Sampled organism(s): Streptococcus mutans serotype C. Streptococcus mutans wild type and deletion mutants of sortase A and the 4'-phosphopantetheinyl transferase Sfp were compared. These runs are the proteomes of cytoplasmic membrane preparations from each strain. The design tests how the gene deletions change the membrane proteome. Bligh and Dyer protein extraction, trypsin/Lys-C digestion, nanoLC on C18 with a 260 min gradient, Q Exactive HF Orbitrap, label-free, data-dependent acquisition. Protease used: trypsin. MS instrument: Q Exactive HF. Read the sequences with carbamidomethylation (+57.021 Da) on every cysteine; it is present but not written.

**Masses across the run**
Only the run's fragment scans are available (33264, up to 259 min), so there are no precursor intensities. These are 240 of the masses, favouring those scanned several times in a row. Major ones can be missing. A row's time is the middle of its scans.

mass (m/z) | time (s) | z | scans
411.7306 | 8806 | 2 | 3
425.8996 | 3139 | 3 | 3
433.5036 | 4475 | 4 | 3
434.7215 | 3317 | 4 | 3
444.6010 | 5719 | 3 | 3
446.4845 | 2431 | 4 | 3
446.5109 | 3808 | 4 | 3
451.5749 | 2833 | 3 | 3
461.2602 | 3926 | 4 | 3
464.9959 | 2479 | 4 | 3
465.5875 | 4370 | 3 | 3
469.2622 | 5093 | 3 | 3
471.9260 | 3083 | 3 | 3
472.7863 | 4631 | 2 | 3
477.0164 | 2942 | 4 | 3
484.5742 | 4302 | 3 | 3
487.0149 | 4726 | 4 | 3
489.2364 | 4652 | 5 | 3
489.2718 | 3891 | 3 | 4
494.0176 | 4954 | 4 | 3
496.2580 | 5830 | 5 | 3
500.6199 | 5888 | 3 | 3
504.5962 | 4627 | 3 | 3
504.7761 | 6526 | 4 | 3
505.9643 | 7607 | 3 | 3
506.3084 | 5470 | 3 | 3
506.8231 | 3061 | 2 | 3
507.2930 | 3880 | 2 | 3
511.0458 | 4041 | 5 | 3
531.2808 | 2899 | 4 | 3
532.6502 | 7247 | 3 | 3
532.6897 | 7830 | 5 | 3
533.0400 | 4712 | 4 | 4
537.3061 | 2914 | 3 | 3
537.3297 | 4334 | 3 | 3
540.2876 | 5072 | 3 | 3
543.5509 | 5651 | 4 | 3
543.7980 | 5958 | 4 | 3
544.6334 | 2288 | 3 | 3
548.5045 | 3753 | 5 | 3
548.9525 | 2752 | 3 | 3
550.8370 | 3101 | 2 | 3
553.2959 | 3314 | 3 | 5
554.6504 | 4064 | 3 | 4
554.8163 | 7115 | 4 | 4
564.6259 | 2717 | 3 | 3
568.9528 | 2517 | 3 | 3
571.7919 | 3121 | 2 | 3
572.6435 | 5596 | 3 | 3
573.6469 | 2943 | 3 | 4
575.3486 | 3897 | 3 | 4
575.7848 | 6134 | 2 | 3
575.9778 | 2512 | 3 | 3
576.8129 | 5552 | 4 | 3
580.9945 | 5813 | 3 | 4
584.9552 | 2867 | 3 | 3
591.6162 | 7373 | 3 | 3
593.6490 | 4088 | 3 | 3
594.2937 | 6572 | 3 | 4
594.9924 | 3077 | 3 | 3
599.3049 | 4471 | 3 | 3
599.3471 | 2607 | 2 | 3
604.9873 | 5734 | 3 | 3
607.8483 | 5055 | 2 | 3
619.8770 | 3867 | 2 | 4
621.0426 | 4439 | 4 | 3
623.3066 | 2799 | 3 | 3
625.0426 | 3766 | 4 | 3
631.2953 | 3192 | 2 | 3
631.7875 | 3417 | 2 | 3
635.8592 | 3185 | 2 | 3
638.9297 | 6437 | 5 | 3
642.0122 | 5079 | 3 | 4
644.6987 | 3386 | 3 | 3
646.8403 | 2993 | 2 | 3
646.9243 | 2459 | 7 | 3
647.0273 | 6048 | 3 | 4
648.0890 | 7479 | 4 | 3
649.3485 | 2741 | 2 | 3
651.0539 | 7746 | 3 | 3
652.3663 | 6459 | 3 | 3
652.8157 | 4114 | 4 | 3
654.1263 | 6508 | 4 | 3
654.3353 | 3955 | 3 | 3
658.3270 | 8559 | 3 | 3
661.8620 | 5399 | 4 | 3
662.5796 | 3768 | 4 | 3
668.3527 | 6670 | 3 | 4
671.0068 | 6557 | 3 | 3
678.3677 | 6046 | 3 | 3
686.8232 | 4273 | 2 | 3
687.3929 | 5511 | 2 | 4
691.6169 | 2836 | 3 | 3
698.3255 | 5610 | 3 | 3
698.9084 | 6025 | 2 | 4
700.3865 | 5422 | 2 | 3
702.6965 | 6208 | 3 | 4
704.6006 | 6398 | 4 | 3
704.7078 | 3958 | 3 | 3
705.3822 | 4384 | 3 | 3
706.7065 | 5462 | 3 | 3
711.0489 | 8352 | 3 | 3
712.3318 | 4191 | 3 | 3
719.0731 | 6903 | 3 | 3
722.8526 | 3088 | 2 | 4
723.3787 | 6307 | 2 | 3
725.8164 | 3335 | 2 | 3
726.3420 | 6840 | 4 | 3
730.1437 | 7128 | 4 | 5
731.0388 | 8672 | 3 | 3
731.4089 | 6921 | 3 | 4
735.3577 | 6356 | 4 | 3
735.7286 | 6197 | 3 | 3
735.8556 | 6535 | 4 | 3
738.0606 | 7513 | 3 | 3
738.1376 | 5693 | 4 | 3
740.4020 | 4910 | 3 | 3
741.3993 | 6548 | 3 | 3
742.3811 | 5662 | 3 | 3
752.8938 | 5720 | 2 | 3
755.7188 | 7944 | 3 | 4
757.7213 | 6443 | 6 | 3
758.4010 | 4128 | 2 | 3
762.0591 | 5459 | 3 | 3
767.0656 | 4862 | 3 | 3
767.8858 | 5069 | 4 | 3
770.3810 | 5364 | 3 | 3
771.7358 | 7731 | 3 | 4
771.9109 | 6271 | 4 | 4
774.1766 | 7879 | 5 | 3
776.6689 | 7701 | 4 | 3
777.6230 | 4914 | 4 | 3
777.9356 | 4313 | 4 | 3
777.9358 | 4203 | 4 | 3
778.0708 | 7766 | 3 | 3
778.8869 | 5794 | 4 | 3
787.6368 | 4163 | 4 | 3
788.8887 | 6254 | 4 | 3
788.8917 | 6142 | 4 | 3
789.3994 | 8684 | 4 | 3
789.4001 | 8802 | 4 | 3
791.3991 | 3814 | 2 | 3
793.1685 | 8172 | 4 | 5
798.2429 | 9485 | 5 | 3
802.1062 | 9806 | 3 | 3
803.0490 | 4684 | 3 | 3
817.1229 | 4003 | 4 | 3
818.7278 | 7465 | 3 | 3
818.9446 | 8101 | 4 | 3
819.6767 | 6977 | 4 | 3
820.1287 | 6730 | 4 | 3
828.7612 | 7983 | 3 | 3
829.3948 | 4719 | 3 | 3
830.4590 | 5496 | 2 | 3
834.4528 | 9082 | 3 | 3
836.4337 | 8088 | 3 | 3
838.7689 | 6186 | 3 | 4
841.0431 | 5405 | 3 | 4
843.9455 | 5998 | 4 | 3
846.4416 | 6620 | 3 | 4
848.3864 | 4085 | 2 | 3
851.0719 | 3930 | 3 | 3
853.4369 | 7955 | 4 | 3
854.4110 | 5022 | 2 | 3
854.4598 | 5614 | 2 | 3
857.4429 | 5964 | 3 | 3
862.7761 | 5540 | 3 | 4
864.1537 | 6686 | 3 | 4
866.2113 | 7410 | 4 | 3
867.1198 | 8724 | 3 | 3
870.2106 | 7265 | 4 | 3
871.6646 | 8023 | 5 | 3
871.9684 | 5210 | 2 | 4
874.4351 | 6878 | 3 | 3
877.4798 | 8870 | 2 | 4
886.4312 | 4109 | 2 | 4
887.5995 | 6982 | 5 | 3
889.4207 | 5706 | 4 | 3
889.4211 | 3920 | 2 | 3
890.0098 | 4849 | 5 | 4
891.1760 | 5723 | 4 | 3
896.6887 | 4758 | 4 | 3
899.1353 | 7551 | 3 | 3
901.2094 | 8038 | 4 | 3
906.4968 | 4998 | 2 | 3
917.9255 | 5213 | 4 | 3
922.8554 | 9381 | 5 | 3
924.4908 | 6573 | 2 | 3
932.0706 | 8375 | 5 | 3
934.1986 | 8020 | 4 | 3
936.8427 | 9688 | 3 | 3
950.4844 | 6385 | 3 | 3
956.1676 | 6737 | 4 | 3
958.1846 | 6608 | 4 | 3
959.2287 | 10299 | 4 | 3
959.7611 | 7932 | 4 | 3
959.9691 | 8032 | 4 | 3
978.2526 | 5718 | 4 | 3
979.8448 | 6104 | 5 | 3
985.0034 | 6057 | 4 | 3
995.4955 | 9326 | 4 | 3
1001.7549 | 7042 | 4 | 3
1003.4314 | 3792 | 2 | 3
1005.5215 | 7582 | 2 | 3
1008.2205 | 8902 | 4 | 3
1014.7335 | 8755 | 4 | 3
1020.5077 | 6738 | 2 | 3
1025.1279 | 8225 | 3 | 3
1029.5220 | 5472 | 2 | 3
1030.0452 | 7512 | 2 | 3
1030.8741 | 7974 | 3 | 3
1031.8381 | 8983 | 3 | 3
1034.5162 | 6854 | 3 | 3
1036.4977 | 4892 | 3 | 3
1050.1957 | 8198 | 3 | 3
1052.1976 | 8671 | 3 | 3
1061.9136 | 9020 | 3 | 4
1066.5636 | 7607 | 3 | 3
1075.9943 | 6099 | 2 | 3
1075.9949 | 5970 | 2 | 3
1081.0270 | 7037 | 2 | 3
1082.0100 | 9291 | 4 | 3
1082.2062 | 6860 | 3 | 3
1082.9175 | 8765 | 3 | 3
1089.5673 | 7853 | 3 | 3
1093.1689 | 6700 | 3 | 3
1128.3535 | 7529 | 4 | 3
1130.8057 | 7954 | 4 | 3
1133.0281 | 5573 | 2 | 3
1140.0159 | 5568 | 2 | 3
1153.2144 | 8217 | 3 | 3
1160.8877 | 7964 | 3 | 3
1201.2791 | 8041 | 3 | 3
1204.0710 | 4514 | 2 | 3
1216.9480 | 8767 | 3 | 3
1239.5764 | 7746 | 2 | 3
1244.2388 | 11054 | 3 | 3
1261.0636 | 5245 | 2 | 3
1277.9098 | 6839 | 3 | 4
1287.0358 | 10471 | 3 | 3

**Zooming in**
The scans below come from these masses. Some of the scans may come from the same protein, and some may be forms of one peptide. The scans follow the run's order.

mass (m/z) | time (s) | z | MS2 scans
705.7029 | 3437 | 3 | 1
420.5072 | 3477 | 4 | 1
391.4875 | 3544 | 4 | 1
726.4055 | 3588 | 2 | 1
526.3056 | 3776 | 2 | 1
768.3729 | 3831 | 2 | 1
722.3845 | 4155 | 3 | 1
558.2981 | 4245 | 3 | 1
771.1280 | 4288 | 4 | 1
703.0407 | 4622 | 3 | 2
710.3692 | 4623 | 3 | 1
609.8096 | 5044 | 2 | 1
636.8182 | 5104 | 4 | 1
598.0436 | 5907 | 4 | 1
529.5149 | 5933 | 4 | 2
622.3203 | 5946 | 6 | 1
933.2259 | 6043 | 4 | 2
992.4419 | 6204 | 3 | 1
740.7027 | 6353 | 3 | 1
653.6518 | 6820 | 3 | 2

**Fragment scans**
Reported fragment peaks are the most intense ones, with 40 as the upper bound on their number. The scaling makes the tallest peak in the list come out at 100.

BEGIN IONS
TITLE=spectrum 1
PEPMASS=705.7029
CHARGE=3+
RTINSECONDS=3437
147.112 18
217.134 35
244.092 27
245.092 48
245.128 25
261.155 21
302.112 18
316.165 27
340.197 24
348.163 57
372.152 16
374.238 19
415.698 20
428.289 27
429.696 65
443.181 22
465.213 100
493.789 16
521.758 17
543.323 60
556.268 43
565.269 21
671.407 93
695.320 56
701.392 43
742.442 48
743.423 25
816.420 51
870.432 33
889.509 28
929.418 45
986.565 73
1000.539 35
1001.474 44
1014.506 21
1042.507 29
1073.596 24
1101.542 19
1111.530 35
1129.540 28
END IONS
Sequence: TANRHDYALSPFAPTVLNK (0.99)
Explained peaks:
m/z 465.21: b8++
m/z 671.41: y6
m/z 986.57: y9
m/z 429.70: b7++
m/z 348.16: b6++
m/z 695.32: b6
m/z 742.44: y7
m/z 929.42: b8
m/z 556.27: b10-H2O++
m/z 217.13: PF-CO internal
m/z 1111.53: b10-H2O
m/z 1042.51: b9
m/z 1129.54: b10
m/z 889.51: y8
m/z 316.17: PFA internal
m/z 245.13: PF internal
m/z 1073.60: y10
m/z 1014.51: a9
m/z 565.27: b10++
m/z 261.16: y2
m/z 1101.54: a10
m/z 374.24: y3
m/z 147.11: y1
m/z 521.76: b9++
m/z 493.79: y9++

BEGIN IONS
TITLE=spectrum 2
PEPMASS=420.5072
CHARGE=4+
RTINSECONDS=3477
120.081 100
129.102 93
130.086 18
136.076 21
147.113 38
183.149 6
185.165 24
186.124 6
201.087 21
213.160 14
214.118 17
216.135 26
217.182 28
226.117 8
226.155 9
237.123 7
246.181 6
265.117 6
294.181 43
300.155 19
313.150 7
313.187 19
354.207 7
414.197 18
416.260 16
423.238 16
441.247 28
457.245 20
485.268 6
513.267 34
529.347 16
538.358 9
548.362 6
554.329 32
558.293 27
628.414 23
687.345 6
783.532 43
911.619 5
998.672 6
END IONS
Sequence: AEVNVAPSKPITILVK (0.99)
Explained peaks:
m/z 129.10: y1-H2O
m/z 783.53: y7
m/z 147.11: y1
m/z 513.27: b5
m/z 201.09: b2
m/z 313.19: VNV internal
m/z 300.16: b3
m/z 414.20: b4
m/z 130.09: y1-NH3
m/z 538.36: PITIL internal
m/z 548.36: y10++
m/z 485.27: a5
m/z 246.18: y2
m/z 911.62: y8
Probable co-eluting peptide: KPQSLFTYFK (3+, m/z 420.23): b2 226.16, y2 294.18, b4 441.25, y3 457.25, b5 554.33, y4 558.29

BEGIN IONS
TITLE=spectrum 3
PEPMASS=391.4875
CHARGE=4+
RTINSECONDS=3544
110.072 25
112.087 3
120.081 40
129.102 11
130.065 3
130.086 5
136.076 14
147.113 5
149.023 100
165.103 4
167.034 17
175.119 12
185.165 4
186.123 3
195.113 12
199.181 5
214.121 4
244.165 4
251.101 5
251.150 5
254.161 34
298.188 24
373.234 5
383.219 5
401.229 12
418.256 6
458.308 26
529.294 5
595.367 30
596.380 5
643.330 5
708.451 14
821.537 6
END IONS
Sequence: RPFQNVLIHGLIR (0.99)
Explained peaks:
m/z 120.08: Imm-F
m/z 254.16: b2
m/z 595.37: y5
m/z 458.31: y4
m/z 110.07: Imm-H
m/z 298.19: y5++
m/z 708.45: y6
m/z 401.23: b3
m/z 175.12: y1
m/z 821.54: y7
m/z 529.29: b4
m/z 643.33: b5
m/z 383.22: b3-H2O
m/z 373.23: a3
m/z 251.15: IH internal
m/z 112.09: Imm-R-NH3

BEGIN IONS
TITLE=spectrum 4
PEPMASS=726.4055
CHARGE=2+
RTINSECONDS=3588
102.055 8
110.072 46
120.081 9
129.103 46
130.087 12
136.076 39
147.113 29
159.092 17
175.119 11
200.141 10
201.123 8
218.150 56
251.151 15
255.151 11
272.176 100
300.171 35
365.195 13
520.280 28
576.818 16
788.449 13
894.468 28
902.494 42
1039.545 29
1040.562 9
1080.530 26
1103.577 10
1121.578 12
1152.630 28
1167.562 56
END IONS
Sequence: WILHNLNETIAK (0.99)
Explained peaks:
m/z 272.18: a2
m/z 218.15: y2
m/z 129.10: y1-H2O
m/z 110.07: Imm-H
m/z 902.49: y8
m/z 300.17: b2
m/z 147.11: y1
m/z 1039.55: y9
m/z 520.28: y9++
m/z 1152.63: y10
m/z 159.09: Imm-W
m/z 576.82: y10++
m/z 251.15: LH internal
m/z 788.45: y7
m/z 365.20: LHN internal
m/z 130.09: y1-NH3
m/z 1121.58: b9
m/z 1103.58: b9-H2O
m/z 200.14: y2-H2O
m/z 201.12: y2-NH3
m/z 102.06: Imm-E

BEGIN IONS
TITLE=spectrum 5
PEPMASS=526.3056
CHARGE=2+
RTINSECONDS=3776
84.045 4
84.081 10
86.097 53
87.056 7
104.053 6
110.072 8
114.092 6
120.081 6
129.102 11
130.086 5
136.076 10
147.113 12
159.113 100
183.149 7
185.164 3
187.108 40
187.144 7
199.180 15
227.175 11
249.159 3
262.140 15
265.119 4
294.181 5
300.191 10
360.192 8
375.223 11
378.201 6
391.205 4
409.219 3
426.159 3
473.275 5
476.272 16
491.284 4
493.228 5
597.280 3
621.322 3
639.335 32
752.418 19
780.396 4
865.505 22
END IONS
Sequence: SVLLYTLDK (0.99)
Explained peaks:
m/z 159.11: a2
m/z 86.10: Imm-L/I
m/z 187.11: b2
m/z 639.34: y5
m/z 865.51: y7
m/z 752.42: y6
m/z 476.27: y4
m/z 199.18: LL-CO internal
m/z 262.14: y2
m/z 147.11: y1
m/z 227.18: LL internal
m/z 375.22: y3
m/z 129.10: y1-H2O
m/z 300.19: b3
m/z 84.08: Imm-K-NH3
m/z 136.08: Imm-Y
m/z 360.19: LYT-H2O internal
m/z 378.20: LYT internal
m/z 130.09: y1-NH3
m/z 493.23: YTLD internal
m/z 491.28: LLYT internal
m/z 265.12: YT internal
m/z 621.32: y5-H2O

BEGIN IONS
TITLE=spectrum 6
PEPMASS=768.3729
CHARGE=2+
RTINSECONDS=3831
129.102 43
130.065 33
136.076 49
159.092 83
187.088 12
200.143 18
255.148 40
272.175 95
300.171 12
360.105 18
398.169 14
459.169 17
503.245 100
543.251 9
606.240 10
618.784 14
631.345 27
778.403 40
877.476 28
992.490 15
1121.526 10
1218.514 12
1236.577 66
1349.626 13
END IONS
Sequence: WLDEDVFKPSGDK (0.99)
Explained peaks:
m/z 503.25: y5
m/z 272.18: a2
m/z 159.09: Imm-W
m/z 1236.58: y11
m/z 129.10: y1-H2O
m/z 778.40: y7
m/z 877.48: y8
m/z 631.35: y6
m/z 360.11: DED internal
m/z 459.17: DEDV internal
m/z 992.49: y9
m/z 618.78: y11++
m/z 300.17: b2
m/z 1121.53: y10

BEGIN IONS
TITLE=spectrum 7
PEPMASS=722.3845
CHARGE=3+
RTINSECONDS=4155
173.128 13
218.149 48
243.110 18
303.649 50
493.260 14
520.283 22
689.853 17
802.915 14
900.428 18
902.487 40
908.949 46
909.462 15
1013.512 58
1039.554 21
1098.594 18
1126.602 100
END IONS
Compared with scan 4, the neutral mass is about 713.34 Da heavier. Recurring here: scan 4's y2, y8, y9 and y9++. Shifted by that mass: that scan's b2 to 1013.51 (b9 here).
Sequence: AGNVTDRWILHNLNETIAK (0.90)
Explained peaks:
m/z 1126.60: b10
m/z 1013.51: b9
m/z 218.15: y2
m/z 908.95: b16-H2O++
m/z 902.49: y8
m/z 520.28: y9++
m/z 1039.55: y9
m/z 900.43: b8
m/z 243.11: b3
m/z 909.46: b16-NH3++
m/z 802.92: b14++

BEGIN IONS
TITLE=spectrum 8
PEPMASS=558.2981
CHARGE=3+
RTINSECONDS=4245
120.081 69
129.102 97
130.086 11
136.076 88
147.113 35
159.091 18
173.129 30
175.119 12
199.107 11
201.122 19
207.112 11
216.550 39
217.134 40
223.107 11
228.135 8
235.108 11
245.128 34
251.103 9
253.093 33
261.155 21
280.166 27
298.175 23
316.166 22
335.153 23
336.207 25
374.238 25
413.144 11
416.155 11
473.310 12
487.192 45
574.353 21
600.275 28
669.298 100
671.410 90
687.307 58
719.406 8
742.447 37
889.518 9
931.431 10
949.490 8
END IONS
Relative to scan 1, this peptide measures about 442.21 Da lighter. Recurring here: that scan's y1, y2, y3, y6, y7 and y8. Shifted by that mass: scan 1's b8 to 487.19 (b4 here).
Sequence: HDYALSPFAPTVLNK (0.90)
Explained peaks:
m/z 669.30: b6-H2O
m/z 129.10: y1-H2O
m/z 671.41: y6
m/z 136.08: Imm-Y
m/z 120.08: Imm-F
m/z 687.31: b6
m/z 487.19: b4
m/z 217.13: PF-CO internal
m/z 742.45: y7
m/z 147.11: y1
m/z 245.13: PF internal
m/z 253.09: b2
m/z 173.13: LS-CO internal
m/z 600.28: b5
m/z 280.17: LSP-H2O internal
m/z 336.21: y6++
m/z 374.24: y3
m/z 298.18: LSP internal
m/z 335.15: b6-H2O++
m/z 316.17: PFA internal
m/z 261.16: y2
m/z 574.35: y5
m/z 201.12: LS internal
m/z 473.31: y4
m/z 207.11: YA-CO internal
m/z 416.16: b3
m/z 199.11: PT internal
m/z 130.09: y1-NH3
m/z 235.11: YA internal
m/z 931.43: b8
m/z 889.52: y8
m/z 228.14: LN internal

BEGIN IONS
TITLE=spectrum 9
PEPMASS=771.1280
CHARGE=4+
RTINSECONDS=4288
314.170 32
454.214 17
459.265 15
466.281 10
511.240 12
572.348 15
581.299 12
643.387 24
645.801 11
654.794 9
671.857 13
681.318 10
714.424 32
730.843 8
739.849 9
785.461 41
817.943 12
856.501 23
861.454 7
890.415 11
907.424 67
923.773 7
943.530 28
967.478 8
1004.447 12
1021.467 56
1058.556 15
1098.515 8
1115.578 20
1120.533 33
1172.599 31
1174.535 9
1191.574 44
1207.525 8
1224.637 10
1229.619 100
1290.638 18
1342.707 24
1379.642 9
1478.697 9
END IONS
Sequence: ALEVATTRPETMFGDTAVAVNPNDDRYK (0.90)
Explained peaks:
m/z 907.42: y7
m/z 1021.47: y8
m/z 1191.57: y10
m/z 1120.53: y9
m/z 314.17: b3
m/z 1290.64: y11
m/z 454.21: y7++
m/z 581.30: y4
m/z 511.24: y8++
m/z 1004.45: y8-NH3
m/z 890.42: y24+++
m/z 466.28: y3
m/z 1174.54: y10-NH3
Probable co-eluting peptide: SIIGGGDSAAAAINLGR (2+, m/z 771.92): y4 459.27, y5 572.35, y6 643.39, y7 714.42, y8 785.46, y9 856.50, y10 943.53, y11 1058.56, y12 1115.58, y13 1172.60, y14 1229.62, y15 1342.71

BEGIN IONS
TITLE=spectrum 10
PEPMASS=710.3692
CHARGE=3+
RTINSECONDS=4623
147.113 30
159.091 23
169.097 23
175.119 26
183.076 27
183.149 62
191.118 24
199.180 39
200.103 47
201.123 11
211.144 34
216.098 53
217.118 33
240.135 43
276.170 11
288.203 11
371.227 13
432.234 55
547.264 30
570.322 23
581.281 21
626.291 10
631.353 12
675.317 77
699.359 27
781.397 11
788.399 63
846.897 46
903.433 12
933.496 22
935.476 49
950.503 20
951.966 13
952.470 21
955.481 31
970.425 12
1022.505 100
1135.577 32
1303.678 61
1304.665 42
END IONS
Sequence: LIPIVADEHADPEFGTGVVK and a sodium ion in place of a proton (+21.982 Da), position not fixed by the fragments (0.40); or another sequence or form (0.60)
Explained peaks:
m/z 846.90: y16++
m/z 199.18: a2
m/z 955.48: y9
m/z 147.11: y1
m/z 952.47: y18++ 13C
m/z 951.97: y18++
m/z 903.43: y17++

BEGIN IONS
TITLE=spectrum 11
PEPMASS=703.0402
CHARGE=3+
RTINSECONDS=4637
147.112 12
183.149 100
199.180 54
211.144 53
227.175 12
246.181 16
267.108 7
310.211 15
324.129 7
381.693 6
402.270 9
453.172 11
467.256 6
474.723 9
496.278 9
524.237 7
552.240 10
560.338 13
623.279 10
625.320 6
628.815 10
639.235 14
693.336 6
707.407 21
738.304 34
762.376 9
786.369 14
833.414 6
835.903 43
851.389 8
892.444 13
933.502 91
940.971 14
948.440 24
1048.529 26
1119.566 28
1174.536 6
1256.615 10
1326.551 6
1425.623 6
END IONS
Sequence: LIPIVADEHADPEFGTGVVK (0.99)
Explained peaks:
m/z 183.15: IP-CO internal
m/z 933.50: y9
m/z 199.18: a2
m/z 211.14: IP internal
m/z 835.90: y16++
m/z 1119.57: y11
m/z 1048.53: y10
m/z 707.41: y7
m/z 246.18: y2
m/z 310.21: PIV internal
m/z 940.97: y18++
m/z 786.37: y15++
m/z 892.44: y17++
m/z 560.34: y6
m/z 147.11: y1
m/z 227.18: b2
m/z 453.17: ADEH internal
m/z 1256.62: y12
m/z 628.82: y12++
m/z 496.28: PIVAD internal
m/z 402.27: y4
m/z 267.11: EH internal
m/z 324.13: HAD internal
m/z 625.32: PIVADE internal
m/z 693.34: y13++
m/z 467.26: y9++

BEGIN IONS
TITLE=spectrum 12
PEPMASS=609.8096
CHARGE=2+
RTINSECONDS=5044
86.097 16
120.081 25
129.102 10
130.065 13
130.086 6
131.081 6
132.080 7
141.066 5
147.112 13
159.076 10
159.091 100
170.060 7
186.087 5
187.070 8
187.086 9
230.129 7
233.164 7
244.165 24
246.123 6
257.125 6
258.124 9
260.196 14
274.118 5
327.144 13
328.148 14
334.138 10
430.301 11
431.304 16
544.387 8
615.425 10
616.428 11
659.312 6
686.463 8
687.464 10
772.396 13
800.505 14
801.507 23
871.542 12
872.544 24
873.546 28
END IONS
Sequence: GEFIINWDPK (0.99)
Explained peaks:
m/z 159.09: Imm-W
m/z 120.08: Imm-F
m/z 244.17: y2
m/z 86.10: Imm-L/I
m/z 147.11: y1
m/z 772.40: y6
m/z 129.10: y1-H2O
m/z 334.14: b3
m/z 159.08: a2
m/z 187.07: b2
m/z 130.09: y1-NH3
m/z 659.31: y5

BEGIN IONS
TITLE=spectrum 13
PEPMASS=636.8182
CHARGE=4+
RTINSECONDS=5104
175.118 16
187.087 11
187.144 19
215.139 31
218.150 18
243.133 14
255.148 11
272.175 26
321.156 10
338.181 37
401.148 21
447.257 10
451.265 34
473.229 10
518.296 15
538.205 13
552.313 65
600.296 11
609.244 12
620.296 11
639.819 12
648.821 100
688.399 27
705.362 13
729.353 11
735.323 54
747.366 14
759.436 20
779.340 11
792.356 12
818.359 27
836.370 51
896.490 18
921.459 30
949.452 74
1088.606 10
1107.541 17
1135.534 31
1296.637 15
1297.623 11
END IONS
Sequence: RMQGFDTLWLPGMDHAGIATQAK (0.99)
Explained peaks:
m/z 648.82: y13++
m/z 949.45: b8
m/z 735.32: b6
m/z 836.37: b7
m/z 1135.53: b9
m/z 215.14: TL internal
m/z 921.46: a8
m/z 688.40: y7
m/z 818.36: b7-H2O
m/z 401.15: PGMD internal
m/z 759.44: y8
m/z 187.14: TL-CO internal
m/z 218.15: y2
m/z 896.49: y9
m/z 1107.54: a9
m/z 1296.64: y13
m/z 518.30: y5
m/z 538.21: PGMDH internal
m/z 705.36: y14++
m/z 639.82: y13-H2O++
m/z 609.24: PGMDHA internal
m/z 620.30: b5
m/z 600.30: y12++
m/z 473.23: b4
m/z 447.26: y4

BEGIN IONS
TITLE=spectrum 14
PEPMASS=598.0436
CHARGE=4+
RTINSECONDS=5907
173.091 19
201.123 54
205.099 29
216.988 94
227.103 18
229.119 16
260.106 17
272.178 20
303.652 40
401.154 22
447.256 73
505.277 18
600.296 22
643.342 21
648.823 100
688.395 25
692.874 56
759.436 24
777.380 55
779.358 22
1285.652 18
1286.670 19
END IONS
Sequence: MQGFDTLWLPGMDHAGIATQAK as its M+1 isotope (0.90)
Explained peaks:
m/z 648.82: y13++
m/z 447.26: y4
m/z 201.12: y2-NH3
m/z 205.10: GF internal
m/z 688.40: y7
m/z 759.44: y8
m/z 600.30: y12++
m/z 173.09: AT internal
m/z 260.11: b2

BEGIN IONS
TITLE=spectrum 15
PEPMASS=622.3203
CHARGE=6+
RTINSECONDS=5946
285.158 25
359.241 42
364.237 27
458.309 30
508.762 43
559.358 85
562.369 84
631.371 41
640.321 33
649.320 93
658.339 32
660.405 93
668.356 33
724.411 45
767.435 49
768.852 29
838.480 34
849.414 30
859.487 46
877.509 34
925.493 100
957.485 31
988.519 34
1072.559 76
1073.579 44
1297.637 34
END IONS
Sequence: IHLVVLDSVGIGAAPDANNFSNAGVPDGASDTLGHISK (0.60); or another sequence or form (0.40)
Explained peaks:
m/z 649.32: y13++
m/z 562.37: b5
m/z 859.49: b8-H2O
m/z 1297.64: y13
m/z 877.51: b8
m/z 640.32: y13-H2O++
m/z 957.49: y9
m/z 364.24: b3

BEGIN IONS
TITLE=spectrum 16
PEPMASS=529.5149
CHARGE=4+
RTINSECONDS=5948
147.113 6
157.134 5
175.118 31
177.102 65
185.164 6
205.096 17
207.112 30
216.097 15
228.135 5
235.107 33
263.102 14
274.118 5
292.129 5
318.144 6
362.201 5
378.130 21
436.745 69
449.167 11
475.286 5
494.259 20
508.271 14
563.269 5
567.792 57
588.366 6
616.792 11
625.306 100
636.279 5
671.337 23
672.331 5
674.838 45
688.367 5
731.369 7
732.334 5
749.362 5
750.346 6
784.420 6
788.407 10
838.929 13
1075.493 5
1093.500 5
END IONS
Sequence: GFSFTNLVDFDALYGHRR (0.99)
Explained peaks:
m/z 625.31: y10++
m/z 436.75: y7++
m/z 177.10: a2
m/z 567.79: y9++
m/z 674.84: y11++
m/z 235.11: FS internal
m/z 175.12: y1
m/z 207.11: FS-CO internal
m/z 671.34: y5-NH3
m/z 378.13: DFD internal
m/z 494.26: y8++
m/z 205.10: b2
m/z 216.10: TN internal
m/z 263.10: DF internal
m/z 508.27: y4-NH3
m/z 838.93: y14++
m/z 449.17: DFDA internal
m/z 616.79: y10-NH3++
m/z 788.41: y13++
m/z 750.35: b7-NH3
m/z 784.42: y6-NH3
m/z 274.12: b3-H2O
m/z 749.36: b7-H2O
m/z 292.13: b3
m/z 228.14: NL internal
m/z 636.28: b6-H2O
m/z 688.37: y5

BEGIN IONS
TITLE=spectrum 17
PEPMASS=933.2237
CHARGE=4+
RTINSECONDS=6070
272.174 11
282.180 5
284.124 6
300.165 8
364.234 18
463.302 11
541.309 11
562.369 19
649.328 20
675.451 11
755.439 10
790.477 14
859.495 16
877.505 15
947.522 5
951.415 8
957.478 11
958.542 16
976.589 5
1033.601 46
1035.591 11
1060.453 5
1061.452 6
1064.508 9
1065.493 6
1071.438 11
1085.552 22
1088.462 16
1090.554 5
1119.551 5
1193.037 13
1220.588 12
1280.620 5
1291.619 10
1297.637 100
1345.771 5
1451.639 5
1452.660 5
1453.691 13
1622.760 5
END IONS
Sequence: IHLVVLDSVGIGAAPDANNFSN(+0.98)AGVPDGASDTLGHISK (0.30); or IHLVVLDSVGIGAAPDANN(+0.98)FSNAGVPDGASDTLGHISK (0.25); or IHLVVLDSVGIGAAPDAN(+0.98)NFSNAGVPDGASDTLGHISK (0.25); or another sequence or form (0.20)
The fragments leave the site open.
Explained peaks under the best match:
m/z 1297.64: y13
m/z 1033.60: b10
m/z 1085.55: y11
m/z 649.33: y13++
m/z 562.37: b5
m/z 364.23: b3
m/z 859.50: b8-H2O
m/z 877.51: b8
m/z 790.48: b7
m/z 1193.04: y24++
m/z 675.45: b6
m/z 541.31: y5
m/z 463.30: b4
m/z 755.44: y7
m/z 284.12: APD internal
m/z 1345.77: b14
m/z 1280.62: y13-NH3
m/z 976.59: b9
m/z 1622.76: y17-NH3

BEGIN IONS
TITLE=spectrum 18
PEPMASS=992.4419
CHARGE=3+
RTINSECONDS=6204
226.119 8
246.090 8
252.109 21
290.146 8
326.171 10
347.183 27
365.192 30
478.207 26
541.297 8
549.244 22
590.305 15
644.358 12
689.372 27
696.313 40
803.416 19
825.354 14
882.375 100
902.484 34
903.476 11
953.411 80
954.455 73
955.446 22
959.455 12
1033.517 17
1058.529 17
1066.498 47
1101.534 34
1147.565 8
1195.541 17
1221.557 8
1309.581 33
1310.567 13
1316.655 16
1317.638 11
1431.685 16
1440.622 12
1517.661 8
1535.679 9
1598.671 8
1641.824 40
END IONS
Sequence: HNLPQVNVMNDDGTMNELAGEFAGMDR (0.99)
Explained peaks:
m/z 882.38: y8
m/z 953.41: y9
m/z 1066.50: y10
m/z 696.31: y6
m/z 902.48: b8
m/z 1309.58: y12
m/z 365.19: b3
m/z 689.37: b6
m/z 347.18: b3-H2O
m/z 478.21: y4
m/z 549.24: y5
m/z 252.11: b2
m/z 803.42: b7
m/z 1195.54: y11
m/z 1033.52: b9
m/z 590.31: b5
m/z 825.35: y7
m/z 1440.62: y13
m/z 1535.68: b14
m/z 226.12: PQ internal
m/z 290.15: y2
m/z 1147.57: b10
m/z 246.09: MN internal
Probable co-eluting peptide: LPGNQQGTYVYLPIDSKFPLENYYR (3+, m/z 992.50): b9 959.46, b10 1058.53, y8 1101.53, y10 1316.66, y11 1431.69, y13 1641.82

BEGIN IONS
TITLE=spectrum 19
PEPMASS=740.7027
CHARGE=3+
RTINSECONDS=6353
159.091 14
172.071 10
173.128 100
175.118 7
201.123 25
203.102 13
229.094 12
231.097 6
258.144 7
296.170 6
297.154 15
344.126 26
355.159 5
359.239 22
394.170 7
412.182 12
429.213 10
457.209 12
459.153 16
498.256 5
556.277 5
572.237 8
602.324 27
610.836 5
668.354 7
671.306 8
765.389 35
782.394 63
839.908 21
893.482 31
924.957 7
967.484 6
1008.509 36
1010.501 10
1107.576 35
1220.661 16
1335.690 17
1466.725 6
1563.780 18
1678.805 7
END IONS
Sequence: unknown

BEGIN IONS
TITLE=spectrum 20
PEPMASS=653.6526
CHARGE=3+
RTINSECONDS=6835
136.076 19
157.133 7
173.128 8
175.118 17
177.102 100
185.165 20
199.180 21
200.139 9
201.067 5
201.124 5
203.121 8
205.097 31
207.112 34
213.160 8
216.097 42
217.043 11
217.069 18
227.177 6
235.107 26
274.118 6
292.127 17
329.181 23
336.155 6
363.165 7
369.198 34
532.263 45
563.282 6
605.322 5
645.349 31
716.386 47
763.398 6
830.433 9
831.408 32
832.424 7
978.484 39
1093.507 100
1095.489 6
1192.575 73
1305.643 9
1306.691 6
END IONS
Against scan 16, the neutral mass is about 156.09 Da lighter. The peaks in common include that scan's b2, b3 and y1. Shifted by that mass: scan 16's y5 to 532.26 (y4 here).
Sequence: GFSFTNLVDFDALYGHR (0.99)
Explained peaks:
m/z 1093.51: y9
m/z 177.10: a2
m/z 1192.58: y10
m/z 716.39: y6
m/z 532.26: y4
m/z 216.10: TN internal
m/z 978.48: y8
m/z 369.20: y3
m/z 207.11: FS-CO internal
m/z 831.41: y7
m/z 645.35: y5
m/z 205.10: b2
m/z 235.11: FS internal
m/z 329.18: TNL internal
m/z 185.17: LV-CO internal
m/z 136.08: Imm-Y
m/z 175.12: y1
m/z 292.13: b3
m/z 1305.64: y11
m/z 213.16: LV internal
m/z 363.17: FTN internal
m/z 336.16: SFT internal
m/z 274.12: b3-H2O

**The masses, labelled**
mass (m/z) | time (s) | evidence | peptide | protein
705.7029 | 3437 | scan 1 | TANRHDYALSPFAPTVLNK | deoB
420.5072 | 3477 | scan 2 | AEVNVAPSKPITILVK | valS
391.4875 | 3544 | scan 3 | RPFQNVLIHGLIR | valS
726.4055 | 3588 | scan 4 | WILHNLNETIAK | valS
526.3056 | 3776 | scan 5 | SVLLYTLDK | valS
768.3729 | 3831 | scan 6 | WLDEDVFKPSGDK | a variant or close relative of valS
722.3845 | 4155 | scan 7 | AGNVTDRWILHNLNETIAK | valS
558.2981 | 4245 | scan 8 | HDYALSPFAPTVLNK | deoB
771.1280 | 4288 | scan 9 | ALEVATTRPETMFGDTAVAVNPNDDRYK | valS
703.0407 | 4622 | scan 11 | LIPIVADEHADPEFGTGVVK | valS
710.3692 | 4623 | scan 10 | LIPIVADEHADPEFGTGVVK plus a sodium ion in place of a proton (+21.982 Da), site not determined (only a guess) | valS, if the peptide is right
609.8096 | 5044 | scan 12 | GEFIINWDPK | valS
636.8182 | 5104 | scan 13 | RMQGFDTLWLPGMDHAGIATQAK | valS
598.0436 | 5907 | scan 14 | MQGFDTLWLPGMDHAGIATQAK as its M+1 isotope | valS
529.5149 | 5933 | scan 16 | GFSFTNLVDFDALYGHRR | deoB
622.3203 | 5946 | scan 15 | IHLVVLDSVGIGAAPDANNFSNAGVPDGASDTLGHISK (uncertain) | deoB, if the peptide is right
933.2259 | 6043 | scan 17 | IHLVVLDSVGIGAAPDANNFSN(+0.98)AGVPDGASDTLGHISK (only a guess) | deoB, if the peptide is right
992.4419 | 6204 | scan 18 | HNLPQVNVMNDDGTMNELAGEFAGMDR | valS
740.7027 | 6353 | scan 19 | unassigned | -
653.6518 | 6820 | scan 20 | GFSFTNLVDFDALYGHR | deoB

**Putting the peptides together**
- Scans 1, 8, 16 and 20: 4 peptides of Phosphopentomutase (deoB, Q8DTU0). These scans cover residues 218-236 and 288-305 of its 403 residues. Scans 15 and 17 may belong here too.
- Scans 2, 3, 4, 5, 6, 7, 9, 11, 12, 13, 14 and 18: 12 peptides of Valine--tRNA ligase (valS, Q8DSL1) or of its close relatives. Scan 10 may belong here too.